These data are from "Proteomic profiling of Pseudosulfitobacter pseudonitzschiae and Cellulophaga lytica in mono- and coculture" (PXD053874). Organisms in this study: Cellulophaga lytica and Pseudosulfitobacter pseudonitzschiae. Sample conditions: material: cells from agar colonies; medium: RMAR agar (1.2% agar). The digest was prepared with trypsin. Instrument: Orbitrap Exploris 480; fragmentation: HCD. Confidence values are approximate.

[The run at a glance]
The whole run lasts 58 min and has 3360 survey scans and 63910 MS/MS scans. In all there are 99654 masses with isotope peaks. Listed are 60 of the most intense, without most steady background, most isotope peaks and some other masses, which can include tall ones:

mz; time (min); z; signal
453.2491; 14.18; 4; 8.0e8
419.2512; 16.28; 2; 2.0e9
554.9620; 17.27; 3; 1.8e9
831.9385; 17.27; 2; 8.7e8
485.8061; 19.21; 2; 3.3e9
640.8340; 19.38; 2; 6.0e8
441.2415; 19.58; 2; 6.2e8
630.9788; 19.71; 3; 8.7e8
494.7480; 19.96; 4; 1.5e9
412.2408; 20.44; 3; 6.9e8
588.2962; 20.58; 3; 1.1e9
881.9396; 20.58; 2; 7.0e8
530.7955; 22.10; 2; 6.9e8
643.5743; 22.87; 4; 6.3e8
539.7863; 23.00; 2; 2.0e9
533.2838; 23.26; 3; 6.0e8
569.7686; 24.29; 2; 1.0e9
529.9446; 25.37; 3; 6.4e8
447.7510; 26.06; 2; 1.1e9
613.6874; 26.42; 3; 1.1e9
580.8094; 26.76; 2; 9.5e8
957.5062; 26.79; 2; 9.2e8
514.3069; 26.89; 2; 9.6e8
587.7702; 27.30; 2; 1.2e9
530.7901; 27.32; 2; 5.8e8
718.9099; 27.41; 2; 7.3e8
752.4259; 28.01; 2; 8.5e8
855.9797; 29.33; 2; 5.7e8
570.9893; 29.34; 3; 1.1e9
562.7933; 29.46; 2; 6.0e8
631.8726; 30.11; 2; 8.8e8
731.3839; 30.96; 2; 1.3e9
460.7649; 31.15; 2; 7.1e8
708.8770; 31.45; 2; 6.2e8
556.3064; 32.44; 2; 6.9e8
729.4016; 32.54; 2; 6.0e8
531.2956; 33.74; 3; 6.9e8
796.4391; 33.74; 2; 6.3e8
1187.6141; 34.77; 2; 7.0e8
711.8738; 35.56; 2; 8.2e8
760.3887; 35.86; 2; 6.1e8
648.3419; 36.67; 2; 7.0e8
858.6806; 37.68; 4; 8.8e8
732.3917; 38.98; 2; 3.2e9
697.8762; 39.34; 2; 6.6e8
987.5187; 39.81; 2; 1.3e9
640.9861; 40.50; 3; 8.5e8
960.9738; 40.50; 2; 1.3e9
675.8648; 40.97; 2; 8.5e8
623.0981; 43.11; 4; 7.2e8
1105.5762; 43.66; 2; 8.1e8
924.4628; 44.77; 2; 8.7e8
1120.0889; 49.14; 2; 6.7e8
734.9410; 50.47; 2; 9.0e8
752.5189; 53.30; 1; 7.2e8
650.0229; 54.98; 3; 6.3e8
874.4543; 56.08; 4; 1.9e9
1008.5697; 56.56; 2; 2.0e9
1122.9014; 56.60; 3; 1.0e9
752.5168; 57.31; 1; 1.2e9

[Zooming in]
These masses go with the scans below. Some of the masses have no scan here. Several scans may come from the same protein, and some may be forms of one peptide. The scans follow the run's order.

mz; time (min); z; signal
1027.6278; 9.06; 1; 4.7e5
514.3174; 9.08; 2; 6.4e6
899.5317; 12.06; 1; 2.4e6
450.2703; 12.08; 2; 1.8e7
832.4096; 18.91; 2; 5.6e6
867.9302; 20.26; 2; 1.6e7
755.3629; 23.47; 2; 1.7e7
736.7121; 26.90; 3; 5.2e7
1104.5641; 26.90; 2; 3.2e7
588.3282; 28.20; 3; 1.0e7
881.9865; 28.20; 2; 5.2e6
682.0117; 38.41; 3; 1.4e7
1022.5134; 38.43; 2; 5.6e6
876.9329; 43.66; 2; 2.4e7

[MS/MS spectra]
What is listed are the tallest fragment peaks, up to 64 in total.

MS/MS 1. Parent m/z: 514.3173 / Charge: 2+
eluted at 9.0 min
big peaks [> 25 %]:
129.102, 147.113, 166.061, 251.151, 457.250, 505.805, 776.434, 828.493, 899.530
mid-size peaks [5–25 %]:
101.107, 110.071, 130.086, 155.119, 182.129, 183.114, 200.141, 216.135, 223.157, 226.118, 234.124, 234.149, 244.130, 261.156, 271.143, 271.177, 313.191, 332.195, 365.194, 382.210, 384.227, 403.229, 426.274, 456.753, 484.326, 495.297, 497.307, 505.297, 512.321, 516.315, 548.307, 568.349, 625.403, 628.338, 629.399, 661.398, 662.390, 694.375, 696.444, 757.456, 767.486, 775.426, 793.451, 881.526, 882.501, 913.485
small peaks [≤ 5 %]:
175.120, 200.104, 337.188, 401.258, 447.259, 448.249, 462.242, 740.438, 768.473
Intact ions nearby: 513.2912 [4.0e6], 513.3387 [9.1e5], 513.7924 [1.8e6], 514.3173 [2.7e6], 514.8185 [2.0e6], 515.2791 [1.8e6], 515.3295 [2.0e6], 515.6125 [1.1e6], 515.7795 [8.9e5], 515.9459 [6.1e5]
Peak identities: 101.107: a1; 129.102: y1-H2O; 130.086: y1-NH3; 147.113: y1; 182.129: b2-H2O; 183.114: b2-NH3; 200.104: int(AQ); 200.141: b2; 244.130: y2-NH3; 261.156: y2; 271.143: int(AAQ); 271.177: b3; 332.195: y3; 382.210: b4-NH3; 384.227: int(AAQI); 403.229: y4; 426.274: int(AQII); 484.326: a5; 495.297: b5-NH3; 505.805: p-NH3++; 512.321: b5; 516.315: y5; 625.403: b6; 629.399: y6; 696.444: b7; 740.438: y7-NH3; 757.456: y7; 767.486: b8; 828.493: y8; 881.526: b9; 882.501: y9-NH3; 899.530: y9
Sequence: KAAQIIAANK, 99%
Source protein: Periplasmic chaperone PpiD (Celly_0796, F0RCF1)

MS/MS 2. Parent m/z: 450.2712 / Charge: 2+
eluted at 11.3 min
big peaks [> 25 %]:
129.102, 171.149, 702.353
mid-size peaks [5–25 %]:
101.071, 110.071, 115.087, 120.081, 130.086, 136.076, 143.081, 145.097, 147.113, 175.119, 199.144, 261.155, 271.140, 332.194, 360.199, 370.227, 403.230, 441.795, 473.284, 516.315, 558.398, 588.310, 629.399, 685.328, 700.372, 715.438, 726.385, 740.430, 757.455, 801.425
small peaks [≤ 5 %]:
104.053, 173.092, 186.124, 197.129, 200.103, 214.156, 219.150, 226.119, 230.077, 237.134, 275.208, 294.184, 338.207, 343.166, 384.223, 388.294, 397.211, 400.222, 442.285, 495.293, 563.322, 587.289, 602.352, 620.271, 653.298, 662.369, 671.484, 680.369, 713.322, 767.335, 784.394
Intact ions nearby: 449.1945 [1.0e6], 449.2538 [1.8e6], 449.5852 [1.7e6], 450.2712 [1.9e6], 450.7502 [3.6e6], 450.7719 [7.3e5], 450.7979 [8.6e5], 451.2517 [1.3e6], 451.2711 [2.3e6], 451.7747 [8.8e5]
Compared with scan 1, the neutral mass is about 128.09 Da lighter. Recurring here: scan 1's y1, y2, y3, y4, y5, y6 and y7. Shifted by that mass: that scan's b3 to 143.081 (b2 here), b5 to 384.223 (b4 here).
Peak identities: 101.071: imm Q; 115.087: a2; 129.102: y1-H2O; 130.086: y1-NH3; 143.081: b2; 147.113: y1; 261.155: y2; 271.140: b3; 332.194: y3; 384.223: b4; 403.230: y4; 516.315: y5; 629.399: y6; 740.430: y7-NH3; 757.455: y7
Sequence: AAQIIAANK, 99%
Source protein: Periplasmic chaperone PpiD (Celly_0796, F0RCF1)
Probably mixed in: VVNDLANR [z=2] - 175.119: y1; 199.144: b2; 360.199: y3; 473.284: y4; 588.310: y5; 702.353: y6; 801.425: y7

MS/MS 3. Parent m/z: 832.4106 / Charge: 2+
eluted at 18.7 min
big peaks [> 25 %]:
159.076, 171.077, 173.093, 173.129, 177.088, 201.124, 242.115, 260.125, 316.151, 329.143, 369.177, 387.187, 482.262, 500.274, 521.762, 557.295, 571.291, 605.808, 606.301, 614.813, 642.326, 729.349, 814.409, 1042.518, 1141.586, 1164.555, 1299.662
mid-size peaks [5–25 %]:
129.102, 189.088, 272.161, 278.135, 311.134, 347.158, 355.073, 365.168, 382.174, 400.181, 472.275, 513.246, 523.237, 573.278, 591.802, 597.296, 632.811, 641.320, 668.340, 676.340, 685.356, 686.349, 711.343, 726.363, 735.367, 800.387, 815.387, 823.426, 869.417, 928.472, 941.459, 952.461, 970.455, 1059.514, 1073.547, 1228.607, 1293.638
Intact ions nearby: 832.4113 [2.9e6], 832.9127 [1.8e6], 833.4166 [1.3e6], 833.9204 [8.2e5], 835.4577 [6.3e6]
Peak identities: 159.076: y2-H2O; 171.077: int(ST-H2O); 173.093: int(TA); 173.129: a2; 177.088: y2; 189.088: int(ST); 201.124: b2; 260.125: y3-H2O; 278.135: y3; 316.151: b3; 347.158: y4-H2O; 365.168: y4; 369.177: b4-H2O; 387.187: b4; 472.275: a5; 482.262: b5-H2O; 500.274: b5; 513.246: b10-NH3++; 521.762: b10++; 523.237: y6; 571.291: b11++; 605.808: b12-H2O++; 606.301: b12-NH3++; 614.813: b12++; 641.320: b13-H2O++; 735.367: b15-H2O++; 928.472: b9; 1042.518: b10; 1141.586: b11; 1164.555: y12; 1228.607: b12; 1299.662: b13
Sequence: SIDAIAKDNNVSASTAS, 99%
Source protein: Periplasmic chaperone PpiD (Celly_0796, F0RCF1)

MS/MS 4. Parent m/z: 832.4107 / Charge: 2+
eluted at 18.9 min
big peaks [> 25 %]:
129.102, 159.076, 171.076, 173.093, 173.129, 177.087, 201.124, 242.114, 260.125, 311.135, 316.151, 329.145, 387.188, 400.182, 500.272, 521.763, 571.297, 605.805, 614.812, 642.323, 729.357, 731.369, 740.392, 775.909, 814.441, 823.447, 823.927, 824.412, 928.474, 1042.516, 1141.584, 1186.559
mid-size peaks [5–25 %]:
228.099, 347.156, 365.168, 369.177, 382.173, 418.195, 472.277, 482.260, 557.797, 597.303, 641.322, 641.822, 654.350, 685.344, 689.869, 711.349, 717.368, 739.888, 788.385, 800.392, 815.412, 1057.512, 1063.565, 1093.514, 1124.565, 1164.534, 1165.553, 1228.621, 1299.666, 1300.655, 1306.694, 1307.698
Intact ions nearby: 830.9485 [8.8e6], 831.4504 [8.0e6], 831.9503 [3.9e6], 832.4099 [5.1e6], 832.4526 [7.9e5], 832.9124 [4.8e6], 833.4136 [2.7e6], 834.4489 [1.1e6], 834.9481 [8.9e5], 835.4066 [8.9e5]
Same precursor as scan 3 and at about the same time. The peaks in common include scan 3's b10++, b11, b11++, b12, b12++, b13, y2 and y4.
Peak identities: 159.076: y2-H2O; 173.093: int(TA); 173.129: a2; 177.087: y2; 201.124: b2; 260.125: y3-H2O; 316.151: b3; 347.156: y4-H2O; 365.168: y4; 369.177: b4-H2O; 387.188: b4; 418.195: y5-H2O; 472.277: a5; 482.260: b5-H2O; 500.272: b5; 521.763: b10++; 571.297: b11++; 605.805: b12-H2O++; 614.812: b12++; 641.322: b13-H2O++; 641.822: b13-NH3++; 928.474: b9; 1042.516: b10; 1093.514: y11; 1124.565: b11-NH3; 1141.584: b11; 1228.621: b12; 1299.666: b13
Sequence: SIDAIAKDNNVSASTAS, 99%
Source protein: Periplasmic chaperone PpiD (Celly_0796, F0RCF1)

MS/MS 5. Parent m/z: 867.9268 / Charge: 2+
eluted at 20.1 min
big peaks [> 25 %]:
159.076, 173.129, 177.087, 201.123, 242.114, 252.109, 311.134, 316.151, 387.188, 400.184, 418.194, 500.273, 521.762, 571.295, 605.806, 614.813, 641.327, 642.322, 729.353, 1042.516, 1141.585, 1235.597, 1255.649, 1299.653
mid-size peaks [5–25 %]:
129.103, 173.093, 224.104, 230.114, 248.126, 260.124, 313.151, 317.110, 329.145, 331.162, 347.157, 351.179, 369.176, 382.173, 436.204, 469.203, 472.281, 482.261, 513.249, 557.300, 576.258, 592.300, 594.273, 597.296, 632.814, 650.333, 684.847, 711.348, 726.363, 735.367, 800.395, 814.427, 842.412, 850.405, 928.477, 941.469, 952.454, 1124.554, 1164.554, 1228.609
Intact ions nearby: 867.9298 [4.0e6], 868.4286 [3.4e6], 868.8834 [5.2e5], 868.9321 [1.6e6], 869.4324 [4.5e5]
Against scan 4, this peptide measures about 71.03 Da heavier. Shared peaks include scan 4's b9, b10, b10++, b11, b11++, b12, b12++ and b13. Moved by the same mass: scan 4's y2 to 248.126 (y3 here), y4 to 436.204 (y5 here), y11 to 1164.554 (y12 here).
Peak identities: 159.076: y2-H2O; 173.093: int(TA); 173.129: a2; 177.087: y2; 201.123: b2; 230.114: y3-H2O; 242.114: int(AST-H2O); 248.126: y3; 260.124: int(AST); 316.151: b3; 331.162: y4-H2O; 347.157: int(SAST); 369.176: b4-H2O; 387.188: b4; 418.194: y5-H2O; 436.204: y5; 482.261: b5-H2O; 500.273: b5; 513.249: b10-NH3++; 521.762: b10++; 571.295: b11++; 576.258: y7-H2O; 594.273: y7; 605.806: b12-H2O++; 614.813: b12++; 641.327: b13-H2O++; 650.333: b13++; 684.847: b14-H2O++; 735.367: b15-H2O++; 814.427: b8; 928.477: b9; 1042.516: b10; 1124.554: b11-NH3; 1141.585: b11; 1164.554: y12; 1228.609: b12; 1235.597: y13; 1299.653: b13
Sequence: SIDAIAKDNNVSASTASA, 90%
Source protein: Periplasmic chaperone PpiD (Celly_0796, F0RCF1)

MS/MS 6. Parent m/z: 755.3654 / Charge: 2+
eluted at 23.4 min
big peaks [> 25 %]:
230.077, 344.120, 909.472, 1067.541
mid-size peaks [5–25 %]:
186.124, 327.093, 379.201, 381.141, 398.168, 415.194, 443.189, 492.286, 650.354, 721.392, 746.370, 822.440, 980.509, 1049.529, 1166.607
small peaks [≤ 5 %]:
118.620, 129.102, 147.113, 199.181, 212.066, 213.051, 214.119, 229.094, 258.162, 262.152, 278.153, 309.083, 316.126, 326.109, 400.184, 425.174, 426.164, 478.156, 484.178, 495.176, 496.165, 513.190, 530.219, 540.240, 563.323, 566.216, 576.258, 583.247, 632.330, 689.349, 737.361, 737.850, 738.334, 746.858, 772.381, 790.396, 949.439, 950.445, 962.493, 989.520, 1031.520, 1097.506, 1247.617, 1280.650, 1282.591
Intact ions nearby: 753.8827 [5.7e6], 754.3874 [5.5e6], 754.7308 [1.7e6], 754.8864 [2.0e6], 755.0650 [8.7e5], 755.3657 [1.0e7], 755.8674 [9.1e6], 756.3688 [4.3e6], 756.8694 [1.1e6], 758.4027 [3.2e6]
Peak identities: 129.102: y1-H2O; 147.113: y1; 186.124: int(NV-CO); 212.066: b2-H2O; 213.051: b2-NH3; 214.119: int(NV); 229.094: int(NN); 230.077: b2; 278.153: y2; 316.126: a3; 326.109: b3-H2O; 327.093: b3-NH3; 344.120: b3; 379.201: y3; 415.194: a4; 425.174: b4-H2O; 426.164: b4-NH3; 443.189: b4; 492.286: y4; 513.190: b5-NH3; 530.219: b5; 563.323: y5; 583.247: b6-H2O; 650.354: y6; 721.392: y7; 746.858: p-NH3++; 822.440: y8; 909.472: y9; 962.493: y10-H2O; 980.509: y10; 1049.529: y11-H2O; 1067.541: y11; 1166.607: y12; 1280.650: y13
Sequence: DNNVSASTASALTMK, 99%
Source protein: Periplasmic chaperone PpiD (Celly_0796, F0RCF1)

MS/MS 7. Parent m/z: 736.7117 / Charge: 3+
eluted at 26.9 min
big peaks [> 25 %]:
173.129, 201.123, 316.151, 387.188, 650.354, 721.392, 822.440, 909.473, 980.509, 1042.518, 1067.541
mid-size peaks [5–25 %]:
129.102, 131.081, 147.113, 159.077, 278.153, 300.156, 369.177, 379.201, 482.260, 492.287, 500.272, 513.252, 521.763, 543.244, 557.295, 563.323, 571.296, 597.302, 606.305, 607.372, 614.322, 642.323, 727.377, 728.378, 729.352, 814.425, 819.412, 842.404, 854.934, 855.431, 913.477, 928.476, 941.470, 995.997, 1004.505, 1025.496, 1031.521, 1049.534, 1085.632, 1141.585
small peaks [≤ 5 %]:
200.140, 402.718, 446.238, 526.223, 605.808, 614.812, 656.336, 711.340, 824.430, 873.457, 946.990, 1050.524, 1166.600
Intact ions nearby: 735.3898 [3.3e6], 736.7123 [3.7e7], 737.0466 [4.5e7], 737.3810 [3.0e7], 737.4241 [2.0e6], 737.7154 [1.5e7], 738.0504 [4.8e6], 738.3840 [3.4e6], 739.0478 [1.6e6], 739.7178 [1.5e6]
Against scan 5, this peptide measures about 473.27 Da heavier. The peaks in common include that scan's b5, b8, b9, b10, b10++, b11, b11++ and b12++. Moved by the same mass: that scan's y2 to 650.354 (y6 here), y3 to 721.392 (y7 here), y5 to 909.473 (y9 here), y7 to 1067.541 (y11 here).
Peak identities: 129.102: y1-H2O; 131.081: int(SA-CO); 147.113: y1; 159.077: int(SA); 173.129: a2; 200.140: int(AK); 201.123: b2; 278.153: y2; 300.156: int(IDA); 316.151: b3; 369.177: b4-H2O; 379.201: y3; 387.188: b4; 402.718: y8-H2O++; 446.238: y9-H2O++; 482.260: b5-H2O; 492.287: y4; 500.272: b5; 513.252: b10-NH3++; 521.763: b10++; 563.323: y5; 571.296: b11++; 605.808: b12-H2O++; 606.305: b12-NH3++; 614.812: b12++; 650.354: y6; 721.392: y7; 814.425: b8; 819.412: y16++; 822.440: y8; 854.934: y17++; 855.431: y17++ iso1; 909.473: y9; 928.476: b9; 946.990: y19++; 980.509: y10; 995.997: y20-NH3++; 1004.505: y20++; 1025.496: b10-NH3; 1042.518: b10; 1049.534: y11-H2O; 1050.524: y11-NH3; 1067.541: y11; 1141.585: b11; 1166.600: y12
Sequence: SIDAIAKDNNVSASTASALTMK, 99%
Source protein: Periplasmic chaperone PpiD (Celly_0796, F0RCF1)

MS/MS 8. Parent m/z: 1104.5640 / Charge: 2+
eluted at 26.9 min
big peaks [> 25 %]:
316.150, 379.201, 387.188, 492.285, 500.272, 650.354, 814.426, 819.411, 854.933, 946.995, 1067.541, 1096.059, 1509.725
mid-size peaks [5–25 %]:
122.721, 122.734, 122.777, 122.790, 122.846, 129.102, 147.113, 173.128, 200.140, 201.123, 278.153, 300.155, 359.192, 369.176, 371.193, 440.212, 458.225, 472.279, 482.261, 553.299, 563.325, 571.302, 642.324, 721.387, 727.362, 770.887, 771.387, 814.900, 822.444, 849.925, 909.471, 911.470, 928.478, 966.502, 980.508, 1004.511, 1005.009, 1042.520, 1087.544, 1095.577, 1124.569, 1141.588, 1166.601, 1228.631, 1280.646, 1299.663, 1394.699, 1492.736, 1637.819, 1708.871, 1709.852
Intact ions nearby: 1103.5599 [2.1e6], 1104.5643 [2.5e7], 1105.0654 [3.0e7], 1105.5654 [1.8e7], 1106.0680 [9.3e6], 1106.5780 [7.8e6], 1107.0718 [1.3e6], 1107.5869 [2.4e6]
The same neutral mass as scan 7, at another charge and at about the same time. Recurring here: scan 7's y9, y10, y11, y12, y16++, y17++, y19++ and y20++.
Peak identities: 129.102: y1-H2O; 147.113: y1; 173.128: a2; 200.140: int(AK); 201.123: b2; 278.153: y2; 300.155: int(IDA); 316.150: b3; 359.192: a4; 369.176: b4-H2O; 371.193: int(DAIA); 379.201: y3; 387.188: b4; 472.279: a5; 482.261: b5-H2O; 492.285: y4; 500.272: b5; 553.299: b6-H2O; 563.325: y5; 571.302: b6; 650.354: y6; 721.387: y7; 770.887: b16-H2O++; 771.387: b16-NH3++; 814.426: b8; 814.900: b17-NH3++; 819.411: y16++; 822.444: y8; 849.925: b18-H2O++; 854.933: y17++; 909.471: y9; 911.470: y18++; 928.478: b9; 946.995: y19++; 980.508: y10; 1004.511: y20++; 1005.009: y20++ iso1; 1042.520: b10; 1067.541: y11; 1096.059: p-NH3++; 1124.569: b11-NH3; 1141.588: b11; 1166.601: y12; 1228.631: b12; 1280.646: y13; 1299.663: b13; 1394.699: y14; 1509.725: y15; 1637.819: y16; 1708.871: y17
Sequence: SIDAIAKDNNVSASTASALTMK, 99%
Source protein: Periplasmic chaperone PpiD (Celly_0796, F0RCF1)

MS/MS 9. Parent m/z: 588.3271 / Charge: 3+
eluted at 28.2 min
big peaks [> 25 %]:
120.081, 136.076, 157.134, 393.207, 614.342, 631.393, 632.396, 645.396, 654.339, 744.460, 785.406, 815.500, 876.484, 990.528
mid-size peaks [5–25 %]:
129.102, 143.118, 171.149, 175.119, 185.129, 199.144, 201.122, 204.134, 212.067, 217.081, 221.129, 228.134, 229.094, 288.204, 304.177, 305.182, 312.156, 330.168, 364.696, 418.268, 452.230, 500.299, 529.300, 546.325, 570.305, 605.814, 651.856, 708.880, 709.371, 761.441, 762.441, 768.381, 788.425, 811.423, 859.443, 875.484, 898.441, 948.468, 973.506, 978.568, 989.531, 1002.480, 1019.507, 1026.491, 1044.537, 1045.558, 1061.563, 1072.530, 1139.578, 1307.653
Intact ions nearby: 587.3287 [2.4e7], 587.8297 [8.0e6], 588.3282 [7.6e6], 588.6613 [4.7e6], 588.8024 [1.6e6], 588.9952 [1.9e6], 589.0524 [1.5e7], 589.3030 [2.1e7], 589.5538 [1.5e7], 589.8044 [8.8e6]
Peak identities: 120.081: imm F; 129.102: y1-H2O; 136.076: imm Y; 171.149: int(VV-CO); 199.144: int(VV); 201.122: b3++; 204.134: y2; 228.134: int(VQ); 229.094: int(NN); 304.177: b2; 305.182: y3; 364.696: b6++; 393.207: b7++; 418.268: y4; 500.299: b4; 529.300: y5-NH3; 546.325: y5; 614.342: b5; 645.396: y6; 744.460: y7; 768.381: b7-NH3; 785.406: b7; 815.500: y8; 948.468: b8; 978.568: y9; 1002.480: b9-NH3; 1019.507: b9
Sequence: RFPVNNGYAVVQLTGK, 99%
Source protein: Periplasmic chaperone PpiD (Celly_0796, F0RCF1)
Probably mixed in: ISEIFDINNPALQNNEEHKK [z=4] - 330.168: b3; 898.441: y7; 1026.491: y8; 1139.578: y9

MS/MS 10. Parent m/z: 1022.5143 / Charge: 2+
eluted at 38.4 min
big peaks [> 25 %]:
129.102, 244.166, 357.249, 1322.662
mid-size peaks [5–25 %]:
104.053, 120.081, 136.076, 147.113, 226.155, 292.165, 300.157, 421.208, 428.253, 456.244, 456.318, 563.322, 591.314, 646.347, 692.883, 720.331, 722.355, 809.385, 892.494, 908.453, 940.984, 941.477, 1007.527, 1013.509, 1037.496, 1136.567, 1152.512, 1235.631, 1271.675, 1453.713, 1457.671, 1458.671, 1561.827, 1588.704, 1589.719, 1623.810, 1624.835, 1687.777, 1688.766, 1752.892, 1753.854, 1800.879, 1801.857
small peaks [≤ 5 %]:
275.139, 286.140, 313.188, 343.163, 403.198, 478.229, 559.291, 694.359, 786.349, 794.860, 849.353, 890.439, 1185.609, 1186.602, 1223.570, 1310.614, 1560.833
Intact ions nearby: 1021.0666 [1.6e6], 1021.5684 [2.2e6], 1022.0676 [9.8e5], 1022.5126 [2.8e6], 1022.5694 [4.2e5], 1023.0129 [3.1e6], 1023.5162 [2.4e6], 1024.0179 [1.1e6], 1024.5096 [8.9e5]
Peak identities: 104.053: imm M; 120.081: imm F; 129.102: y1-H2O; 136.076: imm Y; 147.113: y1; 226.155: y2-H2O; 244.166: y2; 275.139: b2-NH3; 292.165: b2; 300.157: int(EGL); 357.249: y3; 403.198: b3-H2O; 421.208: b3; 428.253: int(KEGL); 456.318: y4; 478.229: b4; 563.322: a5; 591.314: b5; 694.359: a6; 720.331: b13-H2O++; 722.355: b6; 786.349: b14-NH3++; 794.860: b14++; 809.385: b7; 890.439: b8-H2O; 892.494: y8; 908.453: b8; 940.984: y17++; 941.477: y17++ iso1; 1007.527: y9; 1013.509: p-H2O++; 1037.496: b9; 1136.567: y10; 1152.512: b10; 1223.570: b11; 1235.631: y11; 1322.662: y12; 1453.713: y13; 1457.671: b13; 1458.671: b13 iso1; 1588.704: b14; 1589.719: b14 iso1; 1623.810: y15; 1687.777: b15; 1800.879: b16
Sequence: YKEGLMSVEDASFMVLPK, 99%
Source protein: Periplasmic chaperone PpiD (Celly_0796, F0RCF1)

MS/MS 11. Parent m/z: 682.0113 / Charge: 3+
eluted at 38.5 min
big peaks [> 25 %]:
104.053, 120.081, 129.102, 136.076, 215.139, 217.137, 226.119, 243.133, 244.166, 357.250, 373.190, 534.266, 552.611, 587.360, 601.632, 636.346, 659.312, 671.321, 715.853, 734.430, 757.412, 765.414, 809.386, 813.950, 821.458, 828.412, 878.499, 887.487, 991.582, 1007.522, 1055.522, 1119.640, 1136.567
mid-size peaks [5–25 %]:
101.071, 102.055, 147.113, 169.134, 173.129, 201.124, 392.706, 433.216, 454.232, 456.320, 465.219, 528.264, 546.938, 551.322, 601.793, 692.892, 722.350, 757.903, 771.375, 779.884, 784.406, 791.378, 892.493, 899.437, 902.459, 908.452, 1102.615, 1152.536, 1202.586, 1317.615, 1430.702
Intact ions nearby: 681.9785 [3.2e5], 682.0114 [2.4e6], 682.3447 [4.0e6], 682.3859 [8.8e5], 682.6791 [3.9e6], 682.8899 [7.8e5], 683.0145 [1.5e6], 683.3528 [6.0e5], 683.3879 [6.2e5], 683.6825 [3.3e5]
Same neutral mass as scan 10, in a different charge state and at about the same time. The peaks in common include scan 10's b10, y1, y2, y3, y4, y8, y9 and y10.
Peak identities: 102.055: imm E; 104.053: imm M; 120.081: imm F; 129.102: y1-H2O; 136.076: imm Y; 147.113: y1; 244.166: y2; 357.250: y3; 456.320: y4; 465.219: int(SFMV); 587.360: y5; 722.350: b6; 734.430: y6; 791.378: b7-H2O; 809.386: b7; 821.458: y7; 892.493: y8; 908.452: b8; 1007.522: y9; 1136.567: y10; 1152.536: b10
Sequence: YKEGLMSVEDASFMVLPK, 99%
Source protein: Periplasmic chaperone PpiD (Celly_0796, F0RCF1)

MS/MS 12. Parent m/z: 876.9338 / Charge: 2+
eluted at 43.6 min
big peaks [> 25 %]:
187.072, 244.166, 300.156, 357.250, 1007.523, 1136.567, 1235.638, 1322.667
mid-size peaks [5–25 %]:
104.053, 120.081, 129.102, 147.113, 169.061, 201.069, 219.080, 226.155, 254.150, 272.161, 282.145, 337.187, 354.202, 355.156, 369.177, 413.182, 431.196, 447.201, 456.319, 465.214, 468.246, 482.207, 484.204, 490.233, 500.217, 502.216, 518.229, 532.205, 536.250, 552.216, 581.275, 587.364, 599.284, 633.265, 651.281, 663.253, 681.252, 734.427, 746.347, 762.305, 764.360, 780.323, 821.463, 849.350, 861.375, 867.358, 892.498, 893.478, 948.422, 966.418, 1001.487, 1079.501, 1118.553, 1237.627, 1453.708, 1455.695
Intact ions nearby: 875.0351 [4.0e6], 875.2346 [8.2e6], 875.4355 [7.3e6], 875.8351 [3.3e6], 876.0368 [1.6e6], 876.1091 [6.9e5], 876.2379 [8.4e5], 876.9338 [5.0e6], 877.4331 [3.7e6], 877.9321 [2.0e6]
Against scan 11, this peptide measures about 291.16 Da lighter. Shared peaks include that scan's y3, y4, y5, y6, y7, y8, y9 and y10. Moved by the same mass: scan 11's b6 to 431.196 (b4 here), b7 to 518.229 (b5 here), b10 to 861.375 (b8 here).
Peak identities: 104.053: imm M; 120.081: imm F; 129.102: y1-H2O; 147.113: y1; 169.061: b2-H2O; 187.072: b2; 201.069: int(MS-H2O); 219.080: int(MS); 226.155: y2-H2O; 244.166: y2; 272.161: a3; 282.145: b3-H2O; 300.156: b3; 357.250: y3; 413.182: b4-H2O; 431.196: b4; 456.319: y4; 465.214: int(SFMV); 490.233: a5; 500.217: b5-H2O; 518.229: b5; 587.364: y5; 599.284: b6-H2O; 734.427: y6; 746.347: b7; 821.463: y7; 861.375: b8; 892.498: y8; 1007.523: y9; 1118.553: y10-H2O; 1136.567: y10; 1235.638: y11; 1322.667: y12; 1453.708: y13
Sequence: EGLMSVEDASFMVLPK, 99%
Source protein: Periplasmic chaperone PpiD (Celly_0796, F0RCF1)

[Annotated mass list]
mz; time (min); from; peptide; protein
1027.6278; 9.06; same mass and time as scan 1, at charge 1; KAAQIIAANK; Periplasmic chaperone PpiD (F0RCF1)
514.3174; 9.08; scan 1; KAAQIIAANK; Periplasmic chaperone PpiD (F0RCF1)
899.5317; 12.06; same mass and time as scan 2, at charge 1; AAQIIAANK; Periplasmic chaperone PpiD (F0RCF1)
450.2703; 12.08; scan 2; AAQIIAANK; Periplasmic chaperone PpiD (F0RCF1)
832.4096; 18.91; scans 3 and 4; SIDAIAKDNNVSASTAS; Periplasmic chaperone PpiD (F0RCF1)
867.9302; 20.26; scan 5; SIDAIAKDNNVSASTASA; Periplasmic chaperone PpiD (F0RCF1)
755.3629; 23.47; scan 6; DNNVSASTASALTMK; Periplasmic chaperone PpiD (F0RCF1)
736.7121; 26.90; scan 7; SIDAIAKDNNVSASTASALTMK; Periplasmic chaperone PpiD (F0RCF1)
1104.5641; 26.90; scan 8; SIDAIAKDNNVSASTASALTMK; Periplasmic chaperone PpiD (F0RCF1)
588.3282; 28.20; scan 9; RFPVNNGYAVVQLTGK; Periplasmic chaperone PpiD (F0RCF1)
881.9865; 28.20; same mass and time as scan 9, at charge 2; RFPVNNGYAVVQLTGK; Periplasmic chaperone PpiD (F0RCF1)
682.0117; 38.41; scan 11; YKEGLMSVEDASFMVLPK; Periplasmic chaperone PpiD (F0RCF1)
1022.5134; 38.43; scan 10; YKEGLMSVEDASFMVLPK; Periplasmic chaperone PpiD (F0RCF1)
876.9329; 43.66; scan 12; EGLMSVEDASFMVLPK; Periplasmic chaperone PpiD (F0RCF1)

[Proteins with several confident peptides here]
- Scans 1, 2, 3, 4, 5, 6, 7, 8, 9, 10, 11 and 12: 9 peptides of Periplasmic chaperone PpiD (Celly_0796, F0RCF1). These scans cover residues 539-572, 578-587 and 590-611 of its 700 residues.